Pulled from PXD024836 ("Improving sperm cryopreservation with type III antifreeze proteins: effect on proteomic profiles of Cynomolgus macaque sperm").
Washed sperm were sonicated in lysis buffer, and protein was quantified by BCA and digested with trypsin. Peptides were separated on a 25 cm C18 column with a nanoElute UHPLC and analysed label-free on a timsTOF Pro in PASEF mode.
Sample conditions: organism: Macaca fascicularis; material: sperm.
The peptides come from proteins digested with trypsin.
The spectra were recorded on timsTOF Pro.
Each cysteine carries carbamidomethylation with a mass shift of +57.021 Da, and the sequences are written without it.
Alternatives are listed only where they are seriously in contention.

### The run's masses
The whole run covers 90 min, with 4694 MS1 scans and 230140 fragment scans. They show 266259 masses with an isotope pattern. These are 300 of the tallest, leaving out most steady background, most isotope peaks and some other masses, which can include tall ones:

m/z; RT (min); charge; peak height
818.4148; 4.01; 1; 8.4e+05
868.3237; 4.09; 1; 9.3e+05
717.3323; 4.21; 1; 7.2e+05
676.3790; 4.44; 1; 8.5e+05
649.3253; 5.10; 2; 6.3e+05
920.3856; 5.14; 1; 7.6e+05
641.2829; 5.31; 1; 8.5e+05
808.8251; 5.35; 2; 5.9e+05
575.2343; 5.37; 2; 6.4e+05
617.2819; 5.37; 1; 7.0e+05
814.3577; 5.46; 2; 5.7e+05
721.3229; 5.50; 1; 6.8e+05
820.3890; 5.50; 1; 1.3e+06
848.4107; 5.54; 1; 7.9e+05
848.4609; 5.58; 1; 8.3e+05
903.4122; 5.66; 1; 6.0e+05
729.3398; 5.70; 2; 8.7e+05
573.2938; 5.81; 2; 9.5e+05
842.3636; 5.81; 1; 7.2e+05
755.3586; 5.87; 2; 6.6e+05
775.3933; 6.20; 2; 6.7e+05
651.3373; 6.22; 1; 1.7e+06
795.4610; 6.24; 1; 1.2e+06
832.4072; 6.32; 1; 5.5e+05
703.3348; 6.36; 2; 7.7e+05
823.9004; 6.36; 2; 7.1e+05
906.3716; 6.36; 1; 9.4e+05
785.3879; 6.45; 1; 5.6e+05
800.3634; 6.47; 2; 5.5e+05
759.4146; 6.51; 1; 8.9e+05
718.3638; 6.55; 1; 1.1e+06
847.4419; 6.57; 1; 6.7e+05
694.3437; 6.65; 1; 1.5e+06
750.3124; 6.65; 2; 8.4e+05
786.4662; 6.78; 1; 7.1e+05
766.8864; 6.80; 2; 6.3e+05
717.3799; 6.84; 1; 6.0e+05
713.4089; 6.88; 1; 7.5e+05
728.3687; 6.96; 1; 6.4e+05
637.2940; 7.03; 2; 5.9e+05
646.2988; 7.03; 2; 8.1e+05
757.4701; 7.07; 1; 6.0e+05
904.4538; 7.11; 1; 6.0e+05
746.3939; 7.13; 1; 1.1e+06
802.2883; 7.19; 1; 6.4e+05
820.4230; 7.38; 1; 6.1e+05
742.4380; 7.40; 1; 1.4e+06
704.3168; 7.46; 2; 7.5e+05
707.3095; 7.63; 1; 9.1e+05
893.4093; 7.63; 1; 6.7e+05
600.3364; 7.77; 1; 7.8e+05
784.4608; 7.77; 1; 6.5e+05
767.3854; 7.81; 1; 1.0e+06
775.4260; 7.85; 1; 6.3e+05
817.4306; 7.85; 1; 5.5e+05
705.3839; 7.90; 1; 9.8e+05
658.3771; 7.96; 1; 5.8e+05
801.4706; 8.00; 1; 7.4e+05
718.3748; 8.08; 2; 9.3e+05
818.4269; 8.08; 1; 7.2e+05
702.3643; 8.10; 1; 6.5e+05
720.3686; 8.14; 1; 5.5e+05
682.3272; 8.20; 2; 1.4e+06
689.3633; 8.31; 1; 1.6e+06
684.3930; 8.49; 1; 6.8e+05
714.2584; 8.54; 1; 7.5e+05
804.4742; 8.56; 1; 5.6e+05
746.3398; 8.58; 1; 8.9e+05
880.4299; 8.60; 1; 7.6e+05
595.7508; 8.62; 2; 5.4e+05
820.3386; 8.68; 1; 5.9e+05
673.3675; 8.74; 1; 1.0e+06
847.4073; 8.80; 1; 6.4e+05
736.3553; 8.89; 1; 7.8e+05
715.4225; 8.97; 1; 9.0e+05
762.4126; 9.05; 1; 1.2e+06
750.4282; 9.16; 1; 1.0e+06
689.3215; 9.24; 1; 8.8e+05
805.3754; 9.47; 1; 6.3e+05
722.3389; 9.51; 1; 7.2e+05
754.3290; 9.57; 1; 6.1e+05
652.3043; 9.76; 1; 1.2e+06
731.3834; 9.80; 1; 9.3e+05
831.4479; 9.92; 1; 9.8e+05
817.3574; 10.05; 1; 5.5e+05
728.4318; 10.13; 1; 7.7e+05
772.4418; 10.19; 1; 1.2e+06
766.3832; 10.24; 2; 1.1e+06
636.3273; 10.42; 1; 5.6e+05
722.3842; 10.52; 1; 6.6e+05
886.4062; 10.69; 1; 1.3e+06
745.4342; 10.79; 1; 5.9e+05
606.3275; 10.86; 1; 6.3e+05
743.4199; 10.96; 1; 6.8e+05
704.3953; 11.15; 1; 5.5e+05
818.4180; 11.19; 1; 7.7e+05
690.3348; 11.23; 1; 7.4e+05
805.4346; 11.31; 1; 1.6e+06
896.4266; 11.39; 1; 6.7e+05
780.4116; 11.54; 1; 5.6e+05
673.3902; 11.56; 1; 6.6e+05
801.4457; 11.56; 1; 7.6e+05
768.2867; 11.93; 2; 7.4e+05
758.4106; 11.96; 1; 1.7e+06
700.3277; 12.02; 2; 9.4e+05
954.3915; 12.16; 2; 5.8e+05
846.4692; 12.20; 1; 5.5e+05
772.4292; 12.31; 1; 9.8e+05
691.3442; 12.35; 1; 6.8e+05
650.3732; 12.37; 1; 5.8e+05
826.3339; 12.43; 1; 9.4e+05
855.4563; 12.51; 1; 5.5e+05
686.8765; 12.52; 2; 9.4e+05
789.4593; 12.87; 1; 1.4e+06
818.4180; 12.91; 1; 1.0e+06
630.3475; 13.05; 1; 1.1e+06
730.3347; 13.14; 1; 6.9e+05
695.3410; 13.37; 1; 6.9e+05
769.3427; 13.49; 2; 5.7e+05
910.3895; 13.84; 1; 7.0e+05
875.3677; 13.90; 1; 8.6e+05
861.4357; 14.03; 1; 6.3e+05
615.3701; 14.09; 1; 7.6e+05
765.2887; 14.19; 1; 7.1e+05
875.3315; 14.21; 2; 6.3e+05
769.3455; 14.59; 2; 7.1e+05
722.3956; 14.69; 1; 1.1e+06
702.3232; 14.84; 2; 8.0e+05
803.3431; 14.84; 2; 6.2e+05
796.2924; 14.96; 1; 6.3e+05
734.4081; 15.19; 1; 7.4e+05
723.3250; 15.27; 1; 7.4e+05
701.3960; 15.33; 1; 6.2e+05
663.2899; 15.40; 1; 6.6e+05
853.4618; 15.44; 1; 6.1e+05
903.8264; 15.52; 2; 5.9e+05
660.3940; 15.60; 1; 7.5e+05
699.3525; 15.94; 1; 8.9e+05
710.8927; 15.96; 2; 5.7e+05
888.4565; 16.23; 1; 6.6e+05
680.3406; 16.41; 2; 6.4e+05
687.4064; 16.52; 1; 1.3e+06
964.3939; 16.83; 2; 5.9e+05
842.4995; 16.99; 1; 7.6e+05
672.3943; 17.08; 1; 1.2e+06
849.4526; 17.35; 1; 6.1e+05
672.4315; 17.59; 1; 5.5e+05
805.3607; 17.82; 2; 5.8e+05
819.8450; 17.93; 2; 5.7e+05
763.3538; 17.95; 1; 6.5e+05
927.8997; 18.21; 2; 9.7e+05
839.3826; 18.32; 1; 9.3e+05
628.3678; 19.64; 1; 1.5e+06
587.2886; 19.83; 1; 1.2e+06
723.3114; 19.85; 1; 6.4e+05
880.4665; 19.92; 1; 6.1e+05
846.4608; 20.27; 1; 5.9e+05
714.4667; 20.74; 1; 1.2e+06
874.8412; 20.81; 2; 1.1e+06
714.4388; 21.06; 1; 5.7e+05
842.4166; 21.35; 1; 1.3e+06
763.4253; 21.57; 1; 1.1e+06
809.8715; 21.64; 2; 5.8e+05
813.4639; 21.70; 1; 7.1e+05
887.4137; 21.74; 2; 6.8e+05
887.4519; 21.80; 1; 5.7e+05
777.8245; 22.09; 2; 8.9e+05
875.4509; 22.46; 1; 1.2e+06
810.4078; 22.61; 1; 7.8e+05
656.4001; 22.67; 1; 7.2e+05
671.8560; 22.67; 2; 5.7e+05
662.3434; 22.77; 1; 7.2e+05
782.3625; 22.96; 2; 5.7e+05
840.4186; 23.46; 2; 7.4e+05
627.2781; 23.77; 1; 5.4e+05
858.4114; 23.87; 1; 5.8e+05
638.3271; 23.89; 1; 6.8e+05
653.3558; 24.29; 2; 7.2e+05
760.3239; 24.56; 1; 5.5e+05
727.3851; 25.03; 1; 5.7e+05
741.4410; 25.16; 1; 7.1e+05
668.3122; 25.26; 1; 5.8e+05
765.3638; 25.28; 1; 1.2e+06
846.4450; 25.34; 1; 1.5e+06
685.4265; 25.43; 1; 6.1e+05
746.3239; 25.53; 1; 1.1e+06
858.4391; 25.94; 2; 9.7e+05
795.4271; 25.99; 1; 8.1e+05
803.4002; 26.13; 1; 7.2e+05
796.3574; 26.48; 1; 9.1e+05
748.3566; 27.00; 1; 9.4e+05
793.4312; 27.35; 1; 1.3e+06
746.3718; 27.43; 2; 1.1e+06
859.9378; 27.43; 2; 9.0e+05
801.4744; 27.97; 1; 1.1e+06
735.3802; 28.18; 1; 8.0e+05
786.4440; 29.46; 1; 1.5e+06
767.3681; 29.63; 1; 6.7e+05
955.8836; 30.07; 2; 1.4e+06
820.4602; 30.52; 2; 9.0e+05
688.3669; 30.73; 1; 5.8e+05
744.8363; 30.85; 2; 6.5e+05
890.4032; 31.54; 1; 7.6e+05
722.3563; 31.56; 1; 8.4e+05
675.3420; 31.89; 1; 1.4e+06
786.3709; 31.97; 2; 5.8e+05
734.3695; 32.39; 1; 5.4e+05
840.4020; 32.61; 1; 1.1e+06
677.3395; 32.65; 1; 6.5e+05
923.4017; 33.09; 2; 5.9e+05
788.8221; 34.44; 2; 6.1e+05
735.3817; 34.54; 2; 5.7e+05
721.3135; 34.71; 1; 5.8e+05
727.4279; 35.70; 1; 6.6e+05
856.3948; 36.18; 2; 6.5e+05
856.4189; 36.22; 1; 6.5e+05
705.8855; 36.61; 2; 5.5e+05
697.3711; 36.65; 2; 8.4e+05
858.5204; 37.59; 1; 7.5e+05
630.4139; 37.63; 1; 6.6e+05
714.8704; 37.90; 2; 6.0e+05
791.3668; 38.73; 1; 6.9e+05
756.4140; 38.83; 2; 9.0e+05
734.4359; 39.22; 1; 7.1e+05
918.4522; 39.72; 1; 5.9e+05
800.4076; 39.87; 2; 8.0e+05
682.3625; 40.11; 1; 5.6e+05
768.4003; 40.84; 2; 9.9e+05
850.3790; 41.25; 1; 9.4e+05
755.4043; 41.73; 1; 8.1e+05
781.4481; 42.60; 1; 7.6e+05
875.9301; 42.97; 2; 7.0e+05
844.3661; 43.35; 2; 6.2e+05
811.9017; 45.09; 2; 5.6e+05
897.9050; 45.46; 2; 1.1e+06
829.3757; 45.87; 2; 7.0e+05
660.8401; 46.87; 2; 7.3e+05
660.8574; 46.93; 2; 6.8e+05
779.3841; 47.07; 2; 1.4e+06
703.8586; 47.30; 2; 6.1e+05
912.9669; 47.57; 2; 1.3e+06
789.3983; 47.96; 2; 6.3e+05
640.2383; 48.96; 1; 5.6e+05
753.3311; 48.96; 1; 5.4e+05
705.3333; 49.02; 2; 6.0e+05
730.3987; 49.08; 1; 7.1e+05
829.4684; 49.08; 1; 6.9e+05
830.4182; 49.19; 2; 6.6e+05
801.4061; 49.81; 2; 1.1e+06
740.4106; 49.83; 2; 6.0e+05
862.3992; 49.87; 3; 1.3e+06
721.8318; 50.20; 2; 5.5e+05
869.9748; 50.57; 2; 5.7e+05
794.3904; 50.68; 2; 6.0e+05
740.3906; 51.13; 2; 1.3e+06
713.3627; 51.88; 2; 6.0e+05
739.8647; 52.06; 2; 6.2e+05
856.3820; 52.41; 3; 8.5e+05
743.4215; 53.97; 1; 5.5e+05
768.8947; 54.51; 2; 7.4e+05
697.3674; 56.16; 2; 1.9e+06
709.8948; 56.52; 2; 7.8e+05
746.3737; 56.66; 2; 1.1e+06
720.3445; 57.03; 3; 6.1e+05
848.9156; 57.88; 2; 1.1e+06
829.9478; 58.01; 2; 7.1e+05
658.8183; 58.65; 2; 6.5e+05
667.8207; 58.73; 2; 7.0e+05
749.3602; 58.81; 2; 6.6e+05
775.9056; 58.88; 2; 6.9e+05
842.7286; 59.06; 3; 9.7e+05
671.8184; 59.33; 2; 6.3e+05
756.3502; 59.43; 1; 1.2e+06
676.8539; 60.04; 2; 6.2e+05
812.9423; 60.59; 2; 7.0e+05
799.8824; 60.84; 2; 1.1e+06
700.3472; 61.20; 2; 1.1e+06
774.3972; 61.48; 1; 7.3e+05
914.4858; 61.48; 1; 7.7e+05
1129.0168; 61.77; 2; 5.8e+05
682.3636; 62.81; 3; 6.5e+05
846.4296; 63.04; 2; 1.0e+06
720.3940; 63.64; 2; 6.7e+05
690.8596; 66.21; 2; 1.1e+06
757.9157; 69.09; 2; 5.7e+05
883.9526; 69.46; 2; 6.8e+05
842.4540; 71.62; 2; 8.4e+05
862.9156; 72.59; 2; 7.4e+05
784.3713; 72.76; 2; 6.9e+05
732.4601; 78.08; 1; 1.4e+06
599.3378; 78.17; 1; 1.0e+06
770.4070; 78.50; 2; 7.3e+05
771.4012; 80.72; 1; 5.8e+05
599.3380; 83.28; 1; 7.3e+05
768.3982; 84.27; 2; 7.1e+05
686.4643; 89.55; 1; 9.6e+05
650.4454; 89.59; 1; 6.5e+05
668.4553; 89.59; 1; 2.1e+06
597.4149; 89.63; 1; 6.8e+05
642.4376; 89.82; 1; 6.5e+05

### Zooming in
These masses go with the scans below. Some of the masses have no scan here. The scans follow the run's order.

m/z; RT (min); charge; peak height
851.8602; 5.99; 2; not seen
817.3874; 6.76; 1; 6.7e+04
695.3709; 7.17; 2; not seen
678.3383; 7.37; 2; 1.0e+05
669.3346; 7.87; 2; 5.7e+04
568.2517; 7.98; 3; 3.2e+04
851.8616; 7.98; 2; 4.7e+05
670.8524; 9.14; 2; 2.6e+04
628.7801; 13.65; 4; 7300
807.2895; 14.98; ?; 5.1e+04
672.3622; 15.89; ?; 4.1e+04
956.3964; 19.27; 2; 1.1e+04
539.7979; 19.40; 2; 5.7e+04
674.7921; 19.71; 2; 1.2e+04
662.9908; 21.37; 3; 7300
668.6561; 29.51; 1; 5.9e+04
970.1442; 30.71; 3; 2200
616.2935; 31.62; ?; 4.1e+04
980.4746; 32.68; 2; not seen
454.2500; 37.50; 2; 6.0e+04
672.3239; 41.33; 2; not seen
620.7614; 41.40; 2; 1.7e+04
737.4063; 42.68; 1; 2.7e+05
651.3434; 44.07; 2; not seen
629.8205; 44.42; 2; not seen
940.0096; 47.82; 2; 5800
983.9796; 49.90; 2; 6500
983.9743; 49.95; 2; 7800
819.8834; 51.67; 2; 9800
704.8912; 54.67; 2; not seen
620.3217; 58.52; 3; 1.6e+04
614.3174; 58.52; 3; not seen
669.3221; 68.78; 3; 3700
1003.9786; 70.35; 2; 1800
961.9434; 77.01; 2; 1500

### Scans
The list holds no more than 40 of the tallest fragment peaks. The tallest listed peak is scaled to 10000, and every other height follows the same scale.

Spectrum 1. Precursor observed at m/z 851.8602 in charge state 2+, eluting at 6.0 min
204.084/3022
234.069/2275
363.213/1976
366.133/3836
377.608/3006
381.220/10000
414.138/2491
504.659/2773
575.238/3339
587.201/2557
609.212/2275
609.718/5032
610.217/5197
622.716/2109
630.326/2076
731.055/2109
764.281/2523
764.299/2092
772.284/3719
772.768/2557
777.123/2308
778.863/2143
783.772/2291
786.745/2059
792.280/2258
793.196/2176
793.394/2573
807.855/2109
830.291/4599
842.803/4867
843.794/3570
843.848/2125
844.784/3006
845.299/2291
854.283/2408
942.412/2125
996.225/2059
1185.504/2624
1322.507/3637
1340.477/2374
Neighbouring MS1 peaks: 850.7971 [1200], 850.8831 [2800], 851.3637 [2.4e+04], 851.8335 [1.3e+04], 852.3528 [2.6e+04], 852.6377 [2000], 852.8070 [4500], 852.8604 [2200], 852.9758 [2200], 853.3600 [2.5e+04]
Match: PGESFGGETSNSGDPHK [medium]
Marked peaks:
  381.220 y3
  942.412 y9
  1185.504 y12
  575.238 b6
  1322.507 b14
  363.213 y3-H2O

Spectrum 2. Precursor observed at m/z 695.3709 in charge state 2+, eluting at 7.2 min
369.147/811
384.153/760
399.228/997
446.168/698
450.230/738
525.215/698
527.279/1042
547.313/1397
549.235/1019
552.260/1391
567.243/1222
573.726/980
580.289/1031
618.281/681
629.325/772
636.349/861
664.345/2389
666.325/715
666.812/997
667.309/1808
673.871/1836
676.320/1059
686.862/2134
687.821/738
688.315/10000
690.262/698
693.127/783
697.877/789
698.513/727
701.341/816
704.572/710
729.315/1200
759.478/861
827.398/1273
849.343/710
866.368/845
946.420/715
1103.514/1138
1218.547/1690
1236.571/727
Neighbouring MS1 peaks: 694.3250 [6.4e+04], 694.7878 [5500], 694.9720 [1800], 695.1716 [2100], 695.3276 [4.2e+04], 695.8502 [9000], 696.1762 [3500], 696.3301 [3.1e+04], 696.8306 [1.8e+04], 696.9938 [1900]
Match: GKDCAVIVTQK[Carbamyl]K [very low]; else GKDCAVIVTQKK[Carbamyl] [very low]
These differ only in where the modification sits.
Marked peaks under the best match:
  547.313 y4
  759.478 y6
  686.862 precursor-NH3^2

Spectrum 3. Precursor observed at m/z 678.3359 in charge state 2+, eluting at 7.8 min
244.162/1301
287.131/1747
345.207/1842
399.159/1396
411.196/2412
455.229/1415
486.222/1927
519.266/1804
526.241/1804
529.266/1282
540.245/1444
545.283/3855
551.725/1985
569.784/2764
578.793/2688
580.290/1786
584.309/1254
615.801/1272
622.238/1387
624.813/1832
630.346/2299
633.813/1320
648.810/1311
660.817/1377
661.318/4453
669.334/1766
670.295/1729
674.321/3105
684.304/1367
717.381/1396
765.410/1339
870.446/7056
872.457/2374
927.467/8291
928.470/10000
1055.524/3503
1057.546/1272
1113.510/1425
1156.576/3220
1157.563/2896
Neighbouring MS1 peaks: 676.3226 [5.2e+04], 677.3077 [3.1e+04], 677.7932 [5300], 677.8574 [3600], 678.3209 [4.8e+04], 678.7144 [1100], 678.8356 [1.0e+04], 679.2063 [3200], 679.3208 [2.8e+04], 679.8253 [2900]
Match: AQTQGPVEAETPK [high]
Marked peaks:
  244.162 y2
  345.207 y3
  545.283 y5
  674.321 y6
  870.446 y8
  927.467 y9
  1055.524 y10
  1156.576 y11
  578.793 y11^2
  486.222 b5
  455.229 y9-H2O^2
  519.266 y10-H2O^2
  569.784 y11-H2O^2
  633.813 y12-H2O^2
  411.196 b4-H2O
  669.334 precursor-H2O^2
  287.131 int. TQG
  526.241 int. PVEAE

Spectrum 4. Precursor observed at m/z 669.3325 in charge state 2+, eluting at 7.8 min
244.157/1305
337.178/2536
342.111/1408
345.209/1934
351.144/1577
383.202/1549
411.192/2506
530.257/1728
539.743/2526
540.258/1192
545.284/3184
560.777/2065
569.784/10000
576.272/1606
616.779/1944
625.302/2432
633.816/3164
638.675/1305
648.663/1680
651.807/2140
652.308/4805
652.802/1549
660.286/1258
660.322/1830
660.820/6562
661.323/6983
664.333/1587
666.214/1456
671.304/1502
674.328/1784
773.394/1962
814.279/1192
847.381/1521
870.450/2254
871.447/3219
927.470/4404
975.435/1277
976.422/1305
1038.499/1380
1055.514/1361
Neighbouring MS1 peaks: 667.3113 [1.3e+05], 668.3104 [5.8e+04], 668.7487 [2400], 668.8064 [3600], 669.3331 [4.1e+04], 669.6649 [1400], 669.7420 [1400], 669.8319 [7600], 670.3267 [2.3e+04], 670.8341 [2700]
Compared with scan 3, the neutral mass is about 18.01 Da lighter. The peaks in common include scan 3's y3, y5, y6, y8, y9 and y10. Shifted by that mass, divided by the ion's charge: that scan's y11^2 to 569.784.
Match: AQT[Dehydrated]QGPVEAETPK [fairly high]
Marked peaks:
  345.209 y3
  545.284 y5
  674.328 y6
  773.394 y7
  870.450 y8
  927.470 y9
  1055.514 y10
  569.784 y11^2
  633.816 y12^2
  411.192 b4
  664.333 b7
  1038.499 y10-NH3
  560.777 y11-H2O^2
  625.302 y12-NH3^2
  847.381 b9-NH3
  975.435 b10-H2O
  976.422 b10-NH3
  383.202 a4
  660.322 precursor-H2O^2
  660.820 precursor-NH3^2
  661.323 precursor-NH3^2 isotope

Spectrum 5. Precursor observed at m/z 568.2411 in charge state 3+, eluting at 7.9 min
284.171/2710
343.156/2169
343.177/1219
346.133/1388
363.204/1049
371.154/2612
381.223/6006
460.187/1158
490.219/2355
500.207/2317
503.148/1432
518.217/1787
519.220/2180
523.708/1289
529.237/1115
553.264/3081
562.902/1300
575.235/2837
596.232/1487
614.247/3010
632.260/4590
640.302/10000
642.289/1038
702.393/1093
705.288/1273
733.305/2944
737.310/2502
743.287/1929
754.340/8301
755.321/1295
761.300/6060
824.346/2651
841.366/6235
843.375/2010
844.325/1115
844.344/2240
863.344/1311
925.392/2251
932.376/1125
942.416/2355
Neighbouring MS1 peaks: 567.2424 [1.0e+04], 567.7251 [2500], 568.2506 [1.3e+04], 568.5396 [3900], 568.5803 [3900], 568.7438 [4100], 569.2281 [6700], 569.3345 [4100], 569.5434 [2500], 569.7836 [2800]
Match: PGESFGGETSNSGDPHK [high]
Marked peaks:
  284.171 y2
  381.223 y3
  553.264 y5
  640.302 y6
  754.340 y7
  841.366 y8
  942.416 y9
  371.154 b4
  518.217 b5
  575.235 b6
  632.260 b7
  761.300 b8
  737.310 y7-NH3
  824.346 y8-NH3
  925.392 y9-NH3
  500.207 b5-H2O
  614.247 b7-H2O
  743.287 b8-H2O
  844.344 b9-H2O
  343.156 a4
  733.305 a8
  346.133 int. SNSG

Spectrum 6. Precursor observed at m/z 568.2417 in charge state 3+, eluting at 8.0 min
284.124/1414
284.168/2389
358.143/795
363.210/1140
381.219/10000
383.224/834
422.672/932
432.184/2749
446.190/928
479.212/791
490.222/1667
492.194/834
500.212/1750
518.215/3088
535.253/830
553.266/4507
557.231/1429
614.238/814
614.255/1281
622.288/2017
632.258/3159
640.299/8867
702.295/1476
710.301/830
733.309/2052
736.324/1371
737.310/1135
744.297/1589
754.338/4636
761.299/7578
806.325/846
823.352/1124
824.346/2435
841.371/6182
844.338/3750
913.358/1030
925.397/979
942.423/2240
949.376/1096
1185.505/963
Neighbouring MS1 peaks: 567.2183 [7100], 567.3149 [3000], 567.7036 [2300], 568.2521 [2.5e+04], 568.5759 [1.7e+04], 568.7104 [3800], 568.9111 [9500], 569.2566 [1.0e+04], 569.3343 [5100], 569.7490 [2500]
The same precursor as scan 5 and at about the same time. Recurring here: scan 5's b8, y2, y3, y5, y6, y7, y8 and y9.
Match: PGESFGGETSNSGDPHK [high]
Marked peaks:
  284.168 y2
  381.219 y3
  553.266 y5
  640.299 y6
  754.338 y7
  841.371 y8
  942.423 y9
  1185.505 y12
  710.301 y14^2
  284.124 b3
  518.215 b5
  632.258 b7
  761.299 b8
  949.376 b10
  363.210 y3-H2O
  479.212 y4-NH3
  535.253 y5-H2O
  622.288 y6-H2O
  736.324 y7-H2O
  737.310 y7-NH3
  823.352 y8-H2O
  824.346 y8-NH3
  925.397 y9-NH3
  500.212 b5-H2O
  557.231 b6-H2O
  614.255 b7-H2O
  844.338 b9-H2O
  490.222 a5
  733.309 a8

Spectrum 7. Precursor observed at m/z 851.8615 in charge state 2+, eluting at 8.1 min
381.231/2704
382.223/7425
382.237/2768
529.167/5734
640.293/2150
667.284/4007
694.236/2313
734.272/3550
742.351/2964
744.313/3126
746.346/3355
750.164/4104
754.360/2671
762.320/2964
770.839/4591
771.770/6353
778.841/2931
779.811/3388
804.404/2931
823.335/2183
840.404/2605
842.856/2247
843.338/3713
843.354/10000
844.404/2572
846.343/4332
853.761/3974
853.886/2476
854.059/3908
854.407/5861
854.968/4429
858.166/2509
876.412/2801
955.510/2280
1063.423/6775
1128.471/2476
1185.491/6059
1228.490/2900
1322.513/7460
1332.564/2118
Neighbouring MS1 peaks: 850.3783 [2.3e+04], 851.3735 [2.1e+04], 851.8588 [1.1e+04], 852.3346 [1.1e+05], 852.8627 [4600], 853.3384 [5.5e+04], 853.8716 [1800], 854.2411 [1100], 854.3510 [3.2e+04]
Match: PGESFGGETSNSGDPHK [low]
Marked peaks:
  381.231 y3
  640.293 y6
  754.360 y7
  1128.471 y11
  1185.491 y12
  1332.564 y13
  1063.423 b11
  1322.513 b14
  842.856 precursor-H2O^2
  843.354 precursor-NH3^2

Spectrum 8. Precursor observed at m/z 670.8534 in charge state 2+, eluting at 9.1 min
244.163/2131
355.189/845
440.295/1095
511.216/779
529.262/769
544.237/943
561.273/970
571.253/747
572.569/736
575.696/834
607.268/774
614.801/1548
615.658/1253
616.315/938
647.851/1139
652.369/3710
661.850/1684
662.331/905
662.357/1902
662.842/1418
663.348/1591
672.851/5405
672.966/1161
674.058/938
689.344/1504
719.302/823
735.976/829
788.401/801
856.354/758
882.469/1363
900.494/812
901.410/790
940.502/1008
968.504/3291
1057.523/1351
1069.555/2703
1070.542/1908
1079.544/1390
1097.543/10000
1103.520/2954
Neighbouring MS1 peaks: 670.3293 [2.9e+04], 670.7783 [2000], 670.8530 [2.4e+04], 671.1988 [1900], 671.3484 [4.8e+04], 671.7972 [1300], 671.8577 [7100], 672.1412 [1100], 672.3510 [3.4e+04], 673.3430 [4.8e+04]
Match: LGIRPDQTSEPK [medium]
Marked peaks:
  244.163 y2
  561.273 y5
  689.344 y6
  901.410 y8
  1057.523 y9
  529.262 y9^2
  440.295 b4
  652.369 b6
  968.504 b9
  1097.543 b10
  355.189 y3-H2O
  1079.544 b10-H2O
  1069.555 a10
  661.850 precursor-H2O^2
  662.331 precursor-NH3^2
  662.357 precursor-H2O^2 isotope

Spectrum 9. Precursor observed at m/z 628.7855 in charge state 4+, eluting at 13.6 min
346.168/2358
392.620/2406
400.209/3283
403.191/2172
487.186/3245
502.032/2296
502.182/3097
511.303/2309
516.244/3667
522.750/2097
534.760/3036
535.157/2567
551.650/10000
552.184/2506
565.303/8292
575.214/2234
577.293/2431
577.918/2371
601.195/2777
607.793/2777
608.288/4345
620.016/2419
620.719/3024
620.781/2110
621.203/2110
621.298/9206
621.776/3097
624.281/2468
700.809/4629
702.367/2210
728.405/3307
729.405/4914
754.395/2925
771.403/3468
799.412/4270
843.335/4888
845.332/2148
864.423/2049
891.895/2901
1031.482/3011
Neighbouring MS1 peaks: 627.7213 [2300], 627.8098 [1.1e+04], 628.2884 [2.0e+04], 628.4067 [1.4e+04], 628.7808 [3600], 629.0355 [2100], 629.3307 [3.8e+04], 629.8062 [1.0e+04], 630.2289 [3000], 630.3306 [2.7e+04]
Match: YMGHGGKPWVTDCSHPHYVAGR [low]
Marked peaks:
  565.303 y5
  702.367 y6
  799.412 y7
  400.209 y7^2
  607.793 b11^2
  624.281 precursor-H2O^4

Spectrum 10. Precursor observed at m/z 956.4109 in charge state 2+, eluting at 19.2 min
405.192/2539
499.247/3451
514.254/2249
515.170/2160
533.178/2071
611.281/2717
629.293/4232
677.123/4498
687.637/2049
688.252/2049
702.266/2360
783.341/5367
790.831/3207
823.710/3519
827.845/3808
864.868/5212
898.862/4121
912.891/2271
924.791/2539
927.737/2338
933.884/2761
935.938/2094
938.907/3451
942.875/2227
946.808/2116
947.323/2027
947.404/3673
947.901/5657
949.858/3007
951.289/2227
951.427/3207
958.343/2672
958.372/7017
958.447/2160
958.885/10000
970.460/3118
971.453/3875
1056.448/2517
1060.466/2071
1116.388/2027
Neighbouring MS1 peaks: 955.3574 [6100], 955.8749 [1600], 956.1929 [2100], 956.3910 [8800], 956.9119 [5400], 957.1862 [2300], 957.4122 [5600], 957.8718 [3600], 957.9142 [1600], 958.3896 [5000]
Match: SPGSVAENNLCSQYEEK [fairly high]
Marked peaks:
  405.192 y3
  783.341 y6
  1056.448 y8
  912.891 y16^2
  499.247 b6
  951.427 b10-H2O
  947.404 precursor-H2O^2
  947.901 precursor-NH3^2

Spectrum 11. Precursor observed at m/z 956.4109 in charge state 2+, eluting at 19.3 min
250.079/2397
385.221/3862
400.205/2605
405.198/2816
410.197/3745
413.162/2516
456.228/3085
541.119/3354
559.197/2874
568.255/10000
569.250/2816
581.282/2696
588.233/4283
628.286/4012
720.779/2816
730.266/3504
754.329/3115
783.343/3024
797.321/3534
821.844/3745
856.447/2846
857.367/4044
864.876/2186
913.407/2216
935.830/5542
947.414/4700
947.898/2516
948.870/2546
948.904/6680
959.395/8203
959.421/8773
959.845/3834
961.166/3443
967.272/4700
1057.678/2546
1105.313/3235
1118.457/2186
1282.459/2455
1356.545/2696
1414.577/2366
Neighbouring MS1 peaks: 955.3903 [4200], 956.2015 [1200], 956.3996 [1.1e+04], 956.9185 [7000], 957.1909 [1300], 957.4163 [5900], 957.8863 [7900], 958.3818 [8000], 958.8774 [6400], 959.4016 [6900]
Match: SPGSVAENNLCSQYEEK [fairly high]
Marked peaks:
  405.198 y3
  568.255 y4
  783.343 y6
  628.286 b7
  410.197 b5-H2O
  947.414 precursor-H2O^2
  947.898 precursor-NH3^2

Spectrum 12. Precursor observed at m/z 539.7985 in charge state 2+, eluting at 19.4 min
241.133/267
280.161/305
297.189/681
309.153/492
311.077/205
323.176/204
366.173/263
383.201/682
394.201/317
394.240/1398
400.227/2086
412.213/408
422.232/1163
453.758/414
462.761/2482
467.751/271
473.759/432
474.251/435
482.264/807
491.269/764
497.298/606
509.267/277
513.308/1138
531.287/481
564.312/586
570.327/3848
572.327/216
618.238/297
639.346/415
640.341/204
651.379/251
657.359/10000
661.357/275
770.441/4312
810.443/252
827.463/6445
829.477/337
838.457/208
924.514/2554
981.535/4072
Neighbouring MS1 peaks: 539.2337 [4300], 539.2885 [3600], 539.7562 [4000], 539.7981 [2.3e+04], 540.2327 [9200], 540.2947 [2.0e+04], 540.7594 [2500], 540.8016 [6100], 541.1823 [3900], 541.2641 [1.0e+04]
Match: PGPGLSGLPQR [high]
Marked peaks:
  400.227 y3
  513.308 y4
  570.327 y5
  657.359 y6
  770.441 y7
  827.463 y8
  924.514 y9
  462.761 y9^2
  981.535 y10
  491.269 y10^2
  309.153 b4
  422.232 b5
  509.267 b6
  383.201 y3-NH3
  639.346 y6-H2O
  810.443 y8-NH3
  453.758 y9-H2O^2
  482.264 y10-H2O^2
  661.357 b8-H2O
  394.240 a5
  531.287 precursor-NH3^2
  412.213 int. PGLSG

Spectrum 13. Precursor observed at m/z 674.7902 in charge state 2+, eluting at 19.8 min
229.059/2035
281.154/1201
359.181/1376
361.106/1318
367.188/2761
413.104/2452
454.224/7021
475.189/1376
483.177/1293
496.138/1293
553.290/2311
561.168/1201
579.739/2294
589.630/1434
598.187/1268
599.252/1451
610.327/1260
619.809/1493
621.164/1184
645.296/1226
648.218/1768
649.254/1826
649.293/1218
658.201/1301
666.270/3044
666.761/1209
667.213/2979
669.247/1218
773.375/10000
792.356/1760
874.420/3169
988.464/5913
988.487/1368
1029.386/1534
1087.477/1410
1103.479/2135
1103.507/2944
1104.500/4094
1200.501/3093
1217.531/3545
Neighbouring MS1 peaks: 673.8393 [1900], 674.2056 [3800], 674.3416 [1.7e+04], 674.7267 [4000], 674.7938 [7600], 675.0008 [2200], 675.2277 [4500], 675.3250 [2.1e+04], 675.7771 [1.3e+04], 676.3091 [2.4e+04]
Match: MNDNTGYVSGYK [high]
Marked peaks:
  454.224 y4
  553.290 y5
  773.375 y7
  874.420 y8
  988.464 y9
  1103.479 y10
  1217.531 y11
  1200.501 y11-NH3
  229.059 b2-NH3
  666.270 precursor-NH3^2

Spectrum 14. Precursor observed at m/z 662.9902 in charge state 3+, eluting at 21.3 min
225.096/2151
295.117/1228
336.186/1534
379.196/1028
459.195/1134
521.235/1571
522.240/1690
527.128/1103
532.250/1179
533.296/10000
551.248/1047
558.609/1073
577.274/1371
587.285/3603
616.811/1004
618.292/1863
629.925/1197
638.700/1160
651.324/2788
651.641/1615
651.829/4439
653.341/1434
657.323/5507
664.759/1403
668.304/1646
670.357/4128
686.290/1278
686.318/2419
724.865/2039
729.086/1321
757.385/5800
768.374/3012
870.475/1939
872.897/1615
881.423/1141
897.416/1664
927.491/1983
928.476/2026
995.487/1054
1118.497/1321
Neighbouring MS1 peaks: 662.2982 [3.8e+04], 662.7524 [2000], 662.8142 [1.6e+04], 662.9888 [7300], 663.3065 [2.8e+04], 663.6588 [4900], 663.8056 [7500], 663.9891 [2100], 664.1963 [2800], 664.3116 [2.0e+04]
Match: VQSHSFPNYGLSHGLTSR [high]
Marked peaks:
  533.296 y5
  670.357 y6
  757.385 y7
  379.196 y7^2
  870.475 y8
  927.491 y9
  651.324 y12^2
  724.865 y13^2
  768.374 y14^2
  587.285 y16^3
  686.318 b6
  897.416 b8
  521.235 b5-H2O
  668.304 b6-H2O
  657.323 precursor-NH3^3
  225.096 int. SH
  459.195 int. SHSF
  651.829 y12^2 isotope

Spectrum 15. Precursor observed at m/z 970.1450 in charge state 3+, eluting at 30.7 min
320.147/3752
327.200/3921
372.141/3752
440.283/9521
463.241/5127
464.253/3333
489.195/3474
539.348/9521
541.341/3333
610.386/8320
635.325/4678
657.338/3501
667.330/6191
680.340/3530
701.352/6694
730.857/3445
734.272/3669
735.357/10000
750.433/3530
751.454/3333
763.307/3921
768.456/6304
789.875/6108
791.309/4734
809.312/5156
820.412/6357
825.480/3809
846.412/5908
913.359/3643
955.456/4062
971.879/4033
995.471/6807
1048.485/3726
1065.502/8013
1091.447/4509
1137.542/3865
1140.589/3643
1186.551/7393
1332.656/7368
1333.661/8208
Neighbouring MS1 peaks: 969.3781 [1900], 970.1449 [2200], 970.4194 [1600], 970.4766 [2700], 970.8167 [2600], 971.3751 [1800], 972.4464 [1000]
Match: VLAALAASAGSSSASSSSAPVAASSGQATTQSK [fairly high]
Marked peaks:
  463.241 y4
  635.325 y6
  820.412 y8
  1065.502 y11
  1332.656 y14
  955.456 y21^2
  539.348 b6
  610.386 b7
  768.456 b9
  825.480 b10
  1048.485 y11-NH3
  750.433 b9-H2O
  327.200 int. AALA
  1333.661 y14 isotope

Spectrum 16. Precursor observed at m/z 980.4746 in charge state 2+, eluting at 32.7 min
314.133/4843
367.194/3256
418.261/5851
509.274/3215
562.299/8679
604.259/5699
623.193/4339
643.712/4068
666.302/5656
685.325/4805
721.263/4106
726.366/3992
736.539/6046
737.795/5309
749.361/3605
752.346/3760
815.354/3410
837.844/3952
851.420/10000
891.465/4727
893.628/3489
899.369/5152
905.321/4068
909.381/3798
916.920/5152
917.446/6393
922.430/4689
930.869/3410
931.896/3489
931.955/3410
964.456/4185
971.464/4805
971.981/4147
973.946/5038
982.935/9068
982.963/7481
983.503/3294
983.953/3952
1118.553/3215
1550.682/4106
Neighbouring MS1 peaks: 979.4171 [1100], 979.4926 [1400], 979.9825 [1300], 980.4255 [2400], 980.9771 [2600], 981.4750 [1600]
Match: KSTGYETLMVTSEDGITK [low]; else WPVSYSDRKSYESLSR [very low]
More than one peptide fits the precursor and some of the fragments.
Marked peaks under the best match:
  418.261 y4
  749.361 y7
  666.302 b6
  971.464 precursor-H2O^2
  971.981 precursor-NH3^2

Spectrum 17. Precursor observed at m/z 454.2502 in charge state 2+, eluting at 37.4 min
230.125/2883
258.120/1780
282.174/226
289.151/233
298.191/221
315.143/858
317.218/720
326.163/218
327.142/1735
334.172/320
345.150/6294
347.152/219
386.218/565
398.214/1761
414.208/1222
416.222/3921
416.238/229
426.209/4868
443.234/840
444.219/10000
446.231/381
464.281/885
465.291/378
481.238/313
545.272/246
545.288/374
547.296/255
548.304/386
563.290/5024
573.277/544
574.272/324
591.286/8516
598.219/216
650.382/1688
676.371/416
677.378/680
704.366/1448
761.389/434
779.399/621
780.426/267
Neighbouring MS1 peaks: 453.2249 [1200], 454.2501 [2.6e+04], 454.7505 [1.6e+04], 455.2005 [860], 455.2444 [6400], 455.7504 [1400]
Match: not identified

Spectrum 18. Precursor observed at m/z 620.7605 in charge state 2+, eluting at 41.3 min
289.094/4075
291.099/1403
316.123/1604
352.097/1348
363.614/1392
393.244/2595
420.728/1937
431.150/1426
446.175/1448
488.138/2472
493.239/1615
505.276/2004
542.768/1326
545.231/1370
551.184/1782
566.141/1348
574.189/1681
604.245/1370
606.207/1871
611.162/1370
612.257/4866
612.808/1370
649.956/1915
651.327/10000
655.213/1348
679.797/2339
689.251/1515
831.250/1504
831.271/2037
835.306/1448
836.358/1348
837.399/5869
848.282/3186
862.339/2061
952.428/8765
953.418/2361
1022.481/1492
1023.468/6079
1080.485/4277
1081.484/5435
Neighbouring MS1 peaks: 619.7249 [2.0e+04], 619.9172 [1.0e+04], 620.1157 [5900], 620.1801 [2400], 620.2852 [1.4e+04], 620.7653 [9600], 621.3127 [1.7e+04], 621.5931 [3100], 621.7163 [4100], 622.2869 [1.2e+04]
Match: CGADWEEFVK [high]
Marked peaks:
  393.244 y3
  651.327 y5
  837.399 y6
  952.428 y7
  1023.468 y8
  1080.485 y9
  289.094 b3
  848.282 b7
  612.257 precursor-NH3^2
  316.123 int. WE
  431.150 int. DWE
  1081.484 y9 isotope

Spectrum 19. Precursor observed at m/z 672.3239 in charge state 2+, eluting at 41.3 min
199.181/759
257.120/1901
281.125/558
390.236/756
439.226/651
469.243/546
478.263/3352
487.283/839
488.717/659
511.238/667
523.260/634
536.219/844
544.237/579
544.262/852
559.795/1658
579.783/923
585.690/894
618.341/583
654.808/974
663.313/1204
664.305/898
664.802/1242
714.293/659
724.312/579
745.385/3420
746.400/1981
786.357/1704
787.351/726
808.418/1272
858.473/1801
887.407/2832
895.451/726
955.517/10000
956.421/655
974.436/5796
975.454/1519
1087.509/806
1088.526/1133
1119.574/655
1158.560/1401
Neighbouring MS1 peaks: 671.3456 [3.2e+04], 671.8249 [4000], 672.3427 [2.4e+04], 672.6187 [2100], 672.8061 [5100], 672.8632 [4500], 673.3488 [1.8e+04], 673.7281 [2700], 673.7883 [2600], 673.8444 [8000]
Match: GQALSTLHSCNR [high]
Marked peaks:
  536.219 y4
  786.357 y6
  887.407 y7
  974.436 y8
  1087.509 y9
  544.262 y9^2
  1158.560 y10
  579.783 y10^2
  257.120 b3
  808.418 b8
  895.451 b9
  956.421 y8-H2O
  439.226 b5-H2O
  663.313 precursor-H2O^2

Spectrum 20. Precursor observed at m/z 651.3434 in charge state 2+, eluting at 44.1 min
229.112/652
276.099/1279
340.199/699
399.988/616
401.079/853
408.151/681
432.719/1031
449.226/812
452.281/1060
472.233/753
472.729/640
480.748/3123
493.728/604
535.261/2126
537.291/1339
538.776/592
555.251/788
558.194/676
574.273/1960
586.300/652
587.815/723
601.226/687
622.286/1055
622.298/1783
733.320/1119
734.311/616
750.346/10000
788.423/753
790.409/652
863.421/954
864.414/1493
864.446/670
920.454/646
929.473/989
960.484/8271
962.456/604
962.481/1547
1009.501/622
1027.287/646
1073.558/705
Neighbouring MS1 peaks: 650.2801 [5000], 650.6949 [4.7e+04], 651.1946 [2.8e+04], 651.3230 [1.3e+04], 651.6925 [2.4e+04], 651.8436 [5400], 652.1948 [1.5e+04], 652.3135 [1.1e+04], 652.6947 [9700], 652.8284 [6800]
Match: IDLPIQSSLCR [high]
Marked peaks:
  535.261 y4
  622.298 y5
  750.346 y6
  863.421 y7
  960.484 y8
  480.748 y8^2
  1073.558 y9
  537.291 y9^2
  733.320 y6-NH3
  472.233 y8-NH3^2
  586.300 y10-NH3^2
  452.281 int. LPIQ

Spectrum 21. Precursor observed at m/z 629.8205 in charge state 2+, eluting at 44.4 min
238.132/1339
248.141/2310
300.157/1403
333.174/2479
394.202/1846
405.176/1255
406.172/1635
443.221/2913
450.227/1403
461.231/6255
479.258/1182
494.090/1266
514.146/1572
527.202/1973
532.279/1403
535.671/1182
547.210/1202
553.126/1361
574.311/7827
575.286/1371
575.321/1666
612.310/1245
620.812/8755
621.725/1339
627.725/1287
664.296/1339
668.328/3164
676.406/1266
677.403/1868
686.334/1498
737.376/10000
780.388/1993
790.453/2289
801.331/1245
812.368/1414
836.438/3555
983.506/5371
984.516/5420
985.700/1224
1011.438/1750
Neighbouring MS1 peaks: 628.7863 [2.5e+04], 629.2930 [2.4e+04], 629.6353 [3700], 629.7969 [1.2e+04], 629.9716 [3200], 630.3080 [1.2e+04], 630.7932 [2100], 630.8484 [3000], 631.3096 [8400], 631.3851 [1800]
Match: QFFVYLQEGK [high]
Marked peaks:
  333.174 y3
  461.231 y4
  574.311 y5
  737.376 y6
  836.438 y7
  983.506 y8
  443.221 y4-H2O
  406.172 b3-NH3
  780.388 b6-H2O
  248.141 a2
  620.812 precursor-H2O^2
  984.516 y8 isotope

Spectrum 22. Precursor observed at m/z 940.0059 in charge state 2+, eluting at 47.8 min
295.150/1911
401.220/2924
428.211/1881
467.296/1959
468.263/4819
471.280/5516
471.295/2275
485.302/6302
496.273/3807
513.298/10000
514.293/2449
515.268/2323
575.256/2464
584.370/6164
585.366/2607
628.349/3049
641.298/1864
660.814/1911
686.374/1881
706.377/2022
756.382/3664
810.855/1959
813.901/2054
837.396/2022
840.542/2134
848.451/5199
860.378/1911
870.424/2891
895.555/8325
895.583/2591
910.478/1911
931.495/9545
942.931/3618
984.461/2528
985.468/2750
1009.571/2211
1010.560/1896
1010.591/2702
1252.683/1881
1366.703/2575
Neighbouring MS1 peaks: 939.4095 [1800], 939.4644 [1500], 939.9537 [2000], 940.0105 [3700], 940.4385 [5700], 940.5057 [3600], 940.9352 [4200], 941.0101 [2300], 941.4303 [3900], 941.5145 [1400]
Match: ALTNINENNPTLLNPIK [fairly high]
Marked peaks:
  584.370 y5
  895.555 y8
  1252.683 y11
  513.298 b5
  756.382 b7
  870.424 b8
  984.461 b9
  496.273 b5-NH3
  485.302 a5
  931.495 precursor-NH3^2
  985.468 b9 isotope

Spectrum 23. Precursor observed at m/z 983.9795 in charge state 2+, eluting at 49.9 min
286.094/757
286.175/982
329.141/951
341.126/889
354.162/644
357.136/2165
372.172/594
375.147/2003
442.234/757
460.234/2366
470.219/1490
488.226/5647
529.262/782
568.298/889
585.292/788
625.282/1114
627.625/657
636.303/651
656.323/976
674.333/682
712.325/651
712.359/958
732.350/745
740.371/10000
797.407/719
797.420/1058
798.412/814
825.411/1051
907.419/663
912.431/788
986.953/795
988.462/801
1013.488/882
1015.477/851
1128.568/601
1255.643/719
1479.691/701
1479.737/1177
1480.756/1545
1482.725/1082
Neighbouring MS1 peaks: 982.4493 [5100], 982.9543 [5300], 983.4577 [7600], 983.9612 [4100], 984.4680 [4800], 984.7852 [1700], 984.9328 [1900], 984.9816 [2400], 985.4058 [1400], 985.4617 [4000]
Match: ESSALPAGQLTSLSEYASR [high]
Marked peaks:
  625.282 y5
  712.325 y6
  825.411 y7
  912.431 y8
  1013.488 y9
  1479.737 y14
  740.371 y14^2
  375.147 b4
  488.226 b5
  585.292 b6
  656.323 b7
  1255.643 b13
  357.136 b4-H2O
  470.219 b5-H2O

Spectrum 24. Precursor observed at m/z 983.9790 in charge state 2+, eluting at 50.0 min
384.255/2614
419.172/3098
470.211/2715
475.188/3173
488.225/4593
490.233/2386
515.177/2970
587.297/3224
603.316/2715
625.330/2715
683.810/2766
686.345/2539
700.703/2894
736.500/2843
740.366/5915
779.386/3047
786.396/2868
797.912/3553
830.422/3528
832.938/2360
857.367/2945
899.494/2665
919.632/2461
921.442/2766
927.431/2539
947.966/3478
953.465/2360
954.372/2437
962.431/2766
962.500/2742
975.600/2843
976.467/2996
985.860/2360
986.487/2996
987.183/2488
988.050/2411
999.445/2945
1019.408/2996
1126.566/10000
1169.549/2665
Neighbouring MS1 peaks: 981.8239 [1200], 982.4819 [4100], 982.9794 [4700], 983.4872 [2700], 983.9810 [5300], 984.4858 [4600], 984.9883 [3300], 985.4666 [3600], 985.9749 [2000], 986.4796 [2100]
Match: ESSALPAGQLTSLSEYASR [low]; else GVAGSGGQQDRLGRWEHR as its M+1 isotope [very low]
More than one peptide fits the precursor and some of the fragments.
Marked peaks under the best match:
  1126.566 y10
  740.366 y14^2

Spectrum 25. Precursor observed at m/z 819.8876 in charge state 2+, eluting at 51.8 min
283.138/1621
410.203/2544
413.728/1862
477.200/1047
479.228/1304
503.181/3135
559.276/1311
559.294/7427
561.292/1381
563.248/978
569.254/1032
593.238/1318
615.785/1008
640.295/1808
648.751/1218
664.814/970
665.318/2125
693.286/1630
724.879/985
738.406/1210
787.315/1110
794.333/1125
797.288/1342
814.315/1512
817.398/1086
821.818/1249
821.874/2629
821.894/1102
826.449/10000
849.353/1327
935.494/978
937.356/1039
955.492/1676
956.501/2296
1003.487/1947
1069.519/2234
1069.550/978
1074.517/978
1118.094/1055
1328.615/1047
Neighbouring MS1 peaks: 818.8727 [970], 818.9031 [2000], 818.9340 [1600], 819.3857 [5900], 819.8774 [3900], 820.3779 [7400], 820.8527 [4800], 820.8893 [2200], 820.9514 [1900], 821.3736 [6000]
Match: YFVCNEPGLPWTR [high]
Marked peaks:
  559.294 y4
  826.449 y7
  413.728 y7^2
  955.492 y8
  664.814 y11^2
  410.203 b3
  283.138 a2

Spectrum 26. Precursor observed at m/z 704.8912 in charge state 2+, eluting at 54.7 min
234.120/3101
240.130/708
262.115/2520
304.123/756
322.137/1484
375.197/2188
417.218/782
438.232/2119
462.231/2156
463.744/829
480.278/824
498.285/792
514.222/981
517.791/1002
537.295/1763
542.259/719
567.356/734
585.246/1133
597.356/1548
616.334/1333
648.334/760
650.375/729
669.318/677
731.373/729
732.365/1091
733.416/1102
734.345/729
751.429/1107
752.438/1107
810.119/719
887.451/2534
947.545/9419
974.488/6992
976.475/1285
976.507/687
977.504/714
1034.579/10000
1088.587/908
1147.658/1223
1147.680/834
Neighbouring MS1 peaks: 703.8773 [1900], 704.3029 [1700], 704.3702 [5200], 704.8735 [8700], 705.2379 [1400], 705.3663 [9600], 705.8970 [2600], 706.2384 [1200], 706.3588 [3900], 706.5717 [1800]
Match: NFISPVTLVYQK [high]
Marked peaks:
  438.232 y3
  537.295 y4
  650.375 y5
  751.429 y6
  947.545 y8
  1034.579 y9
  517.791 y9^2
  1147.680 y10
  262.115 b2
  375.197 b3
  462.231 b4
  733.416 y6-H2O
  542.259 b5-NH3
  234.120 a2

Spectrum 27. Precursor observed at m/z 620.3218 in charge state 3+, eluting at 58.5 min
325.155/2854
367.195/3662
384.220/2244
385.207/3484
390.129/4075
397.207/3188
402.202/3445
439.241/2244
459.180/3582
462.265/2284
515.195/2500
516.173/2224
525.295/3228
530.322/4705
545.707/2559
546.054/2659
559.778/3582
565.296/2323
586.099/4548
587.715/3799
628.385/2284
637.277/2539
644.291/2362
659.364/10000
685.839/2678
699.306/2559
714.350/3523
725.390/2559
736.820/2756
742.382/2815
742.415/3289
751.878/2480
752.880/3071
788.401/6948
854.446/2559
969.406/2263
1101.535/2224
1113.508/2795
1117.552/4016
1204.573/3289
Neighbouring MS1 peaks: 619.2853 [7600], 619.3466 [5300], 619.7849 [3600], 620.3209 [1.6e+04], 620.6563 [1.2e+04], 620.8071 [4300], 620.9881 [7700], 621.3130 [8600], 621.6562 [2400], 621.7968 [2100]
Match: ILMPSLSPTMEEGNIVK [fairly high]
Marked peaks:
  530.322 y5
  659.364 y6
  788.401 y7
  1117.552 y10
  1204.573 y11
  742.415 b7
  742.382 y14-H2O^2
  384.220 int. GNIV
  390.129 int. MEE

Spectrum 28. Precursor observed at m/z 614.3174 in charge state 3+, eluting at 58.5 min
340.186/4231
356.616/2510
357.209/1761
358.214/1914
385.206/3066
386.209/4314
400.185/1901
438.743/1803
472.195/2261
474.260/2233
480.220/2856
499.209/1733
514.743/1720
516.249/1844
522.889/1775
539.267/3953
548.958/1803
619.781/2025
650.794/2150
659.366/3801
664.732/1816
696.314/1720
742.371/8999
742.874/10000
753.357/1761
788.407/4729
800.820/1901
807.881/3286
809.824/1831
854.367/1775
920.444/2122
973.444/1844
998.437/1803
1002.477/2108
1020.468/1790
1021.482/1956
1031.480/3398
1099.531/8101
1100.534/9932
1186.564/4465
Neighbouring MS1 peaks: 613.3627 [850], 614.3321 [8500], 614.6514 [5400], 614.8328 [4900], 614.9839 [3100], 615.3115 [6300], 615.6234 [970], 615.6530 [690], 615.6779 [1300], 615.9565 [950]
Match: ILMPSLSPT[Dehydrated]MEEGNIVK [very low]
Marked peaks:
  659.366 y6
  788.407 y7
  1002.477 y9
  1099.531 y10
  1186.564 y11
  742.371 y14^2
  807.881 y15^2
  358.214 b3
  385.206 int. PSLS
  742.874 y14^2 isotope
  1100.534 y10 isotope

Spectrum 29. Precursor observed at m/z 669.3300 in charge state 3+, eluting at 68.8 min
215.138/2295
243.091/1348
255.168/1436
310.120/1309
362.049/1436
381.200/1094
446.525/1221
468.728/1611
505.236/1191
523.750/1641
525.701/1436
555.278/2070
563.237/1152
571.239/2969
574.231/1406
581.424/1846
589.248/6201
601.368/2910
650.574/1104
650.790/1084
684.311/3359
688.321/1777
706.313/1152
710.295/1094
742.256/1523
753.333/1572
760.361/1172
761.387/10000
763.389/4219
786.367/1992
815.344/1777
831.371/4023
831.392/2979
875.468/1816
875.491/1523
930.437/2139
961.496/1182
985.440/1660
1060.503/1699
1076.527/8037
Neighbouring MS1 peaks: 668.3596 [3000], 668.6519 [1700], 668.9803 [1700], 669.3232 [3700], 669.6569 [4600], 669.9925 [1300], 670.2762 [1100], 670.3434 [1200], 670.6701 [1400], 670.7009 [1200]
Match: LEPTENFVDSICNNILK [fairly high]
Marked peaks:
  601.368 y5
  761.387 y6
  381.200 y6^2
  961.496 y8
  1076.527 y9
  684.311 b6
  831.392 b7
  930.437 b8
  215.138 a2
  688.321 int. PTENFV

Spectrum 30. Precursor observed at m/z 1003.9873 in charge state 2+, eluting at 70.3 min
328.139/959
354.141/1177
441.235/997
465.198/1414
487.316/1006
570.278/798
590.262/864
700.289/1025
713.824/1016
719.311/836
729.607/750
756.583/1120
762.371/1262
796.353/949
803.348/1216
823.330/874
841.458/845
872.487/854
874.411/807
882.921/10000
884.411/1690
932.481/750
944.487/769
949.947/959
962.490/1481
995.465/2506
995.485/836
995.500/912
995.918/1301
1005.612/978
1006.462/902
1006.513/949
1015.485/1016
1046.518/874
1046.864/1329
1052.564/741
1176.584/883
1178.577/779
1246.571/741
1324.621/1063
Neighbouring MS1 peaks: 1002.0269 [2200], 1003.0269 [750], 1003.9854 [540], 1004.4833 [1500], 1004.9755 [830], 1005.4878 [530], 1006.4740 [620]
Match: LEPTENFVDSICN[Deamidated]NILK [medium]; else LEPTENFVDSICNN[Deamidated]ILK [very low]
These differ only in where the modification sits.
Marked peaks under the best match:
  487.316 y4
  762.371 y6
  962.490 y8
  1176.584 y10
  882.921 y15^2
  441.235 b4
  570.278 b5
  944.487 y8-H2O
  874.411 y15-NH3^2
  995.485 precursor-NH3^2

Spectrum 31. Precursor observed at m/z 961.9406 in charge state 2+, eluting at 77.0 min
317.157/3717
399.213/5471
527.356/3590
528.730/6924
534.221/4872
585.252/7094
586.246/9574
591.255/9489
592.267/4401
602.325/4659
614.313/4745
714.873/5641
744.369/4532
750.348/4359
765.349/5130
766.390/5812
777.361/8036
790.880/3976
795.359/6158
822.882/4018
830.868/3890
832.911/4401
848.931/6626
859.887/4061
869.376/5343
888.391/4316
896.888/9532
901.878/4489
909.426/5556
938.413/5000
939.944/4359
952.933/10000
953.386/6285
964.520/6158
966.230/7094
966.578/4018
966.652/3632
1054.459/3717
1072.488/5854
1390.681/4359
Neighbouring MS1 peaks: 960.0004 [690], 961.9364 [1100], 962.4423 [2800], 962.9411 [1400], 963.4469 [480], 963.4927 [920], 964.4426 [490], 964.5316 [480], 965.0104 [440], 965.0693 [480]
Match: EKPDDPLNYFLGGCAGGL [low]
Marked peaks:
  591.255 y7
  585.252 b5
  909.426 b8
  1072.488 b9
  795.359 b14-NH3^2
  830.868 b15-NH3^2
  952.933 precursor-H2O^2

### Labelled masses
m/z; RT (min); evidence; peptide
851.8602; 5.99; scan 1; PGESFGGETSNSGDPHK (uncertain)
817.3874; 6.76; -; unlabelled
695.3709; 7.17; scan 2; GKDCAVIVTQK[Carbamyl]K (only a guess)
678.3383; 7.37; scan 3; AQTQGPVEAETPK
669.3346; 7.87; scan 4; AQT[Dehydrated]QGPVEAETPK
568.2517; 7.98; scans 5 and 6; PGESFGGETSNSGDPHK
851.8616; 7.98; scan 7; PGESFGGETSNSGDPHK (uncertain)
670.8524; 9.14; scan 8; LGIRPDQTSEPK (uncertain)
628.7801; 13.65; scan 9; YMGHGGKPWVTDCSHPHYVAGR (uncertain)
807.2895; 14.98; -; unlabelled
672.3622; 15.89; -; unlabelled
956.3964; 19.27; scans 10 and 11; SPGSVAENNLCSQYEEK
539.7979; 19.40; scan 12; PGPGLSGLPQR
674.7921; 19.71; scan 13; MNDNTGYVSGYK
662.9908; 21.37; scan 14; VQSHSFPNYGLSHGLTSR
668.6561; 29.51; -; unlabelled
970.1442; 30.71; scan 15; VLAALAASAGSSSASSSSAPVAASSGQATTQSK
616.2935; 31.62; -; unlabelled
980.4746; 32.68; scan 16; KSTGYETLMVTSEDGITK (uncertain)
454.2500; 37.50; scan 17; unlabelled
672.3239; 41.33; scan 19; GQALSTLHSCNR
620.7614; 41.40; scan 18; CGADWEEFVK
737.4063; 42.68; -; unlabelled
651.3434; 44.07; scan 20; IDLPIQSSLCR
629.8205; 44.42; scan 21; QFFVYLQEGK
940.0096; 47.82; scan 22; ALTNINENNPTLLNPIK
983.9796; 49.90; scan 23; ESSALPAGQLTSLSEYASR
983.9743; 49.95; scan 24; ESSALPAGQLTSLSEYASR (only a guess)
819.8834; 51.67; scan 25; YFVCNEPGLPWTR
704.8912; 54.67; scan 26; NFISPVTLVYQK
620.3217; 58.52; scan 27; ILMPSLSPTMEEGNIVK
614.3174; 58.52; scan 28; ILMPSLSPT[Dehydrated]MEEGNIVK (only a guess)
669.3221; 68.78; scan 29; LEPTENFVDSICNNILK
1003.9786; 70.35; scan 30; LEPTENFVDSICN[Deamidated]NILK (site uncertain)
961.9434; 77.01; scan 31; EKPDDPLNYFLGGCAGGL (uncertain)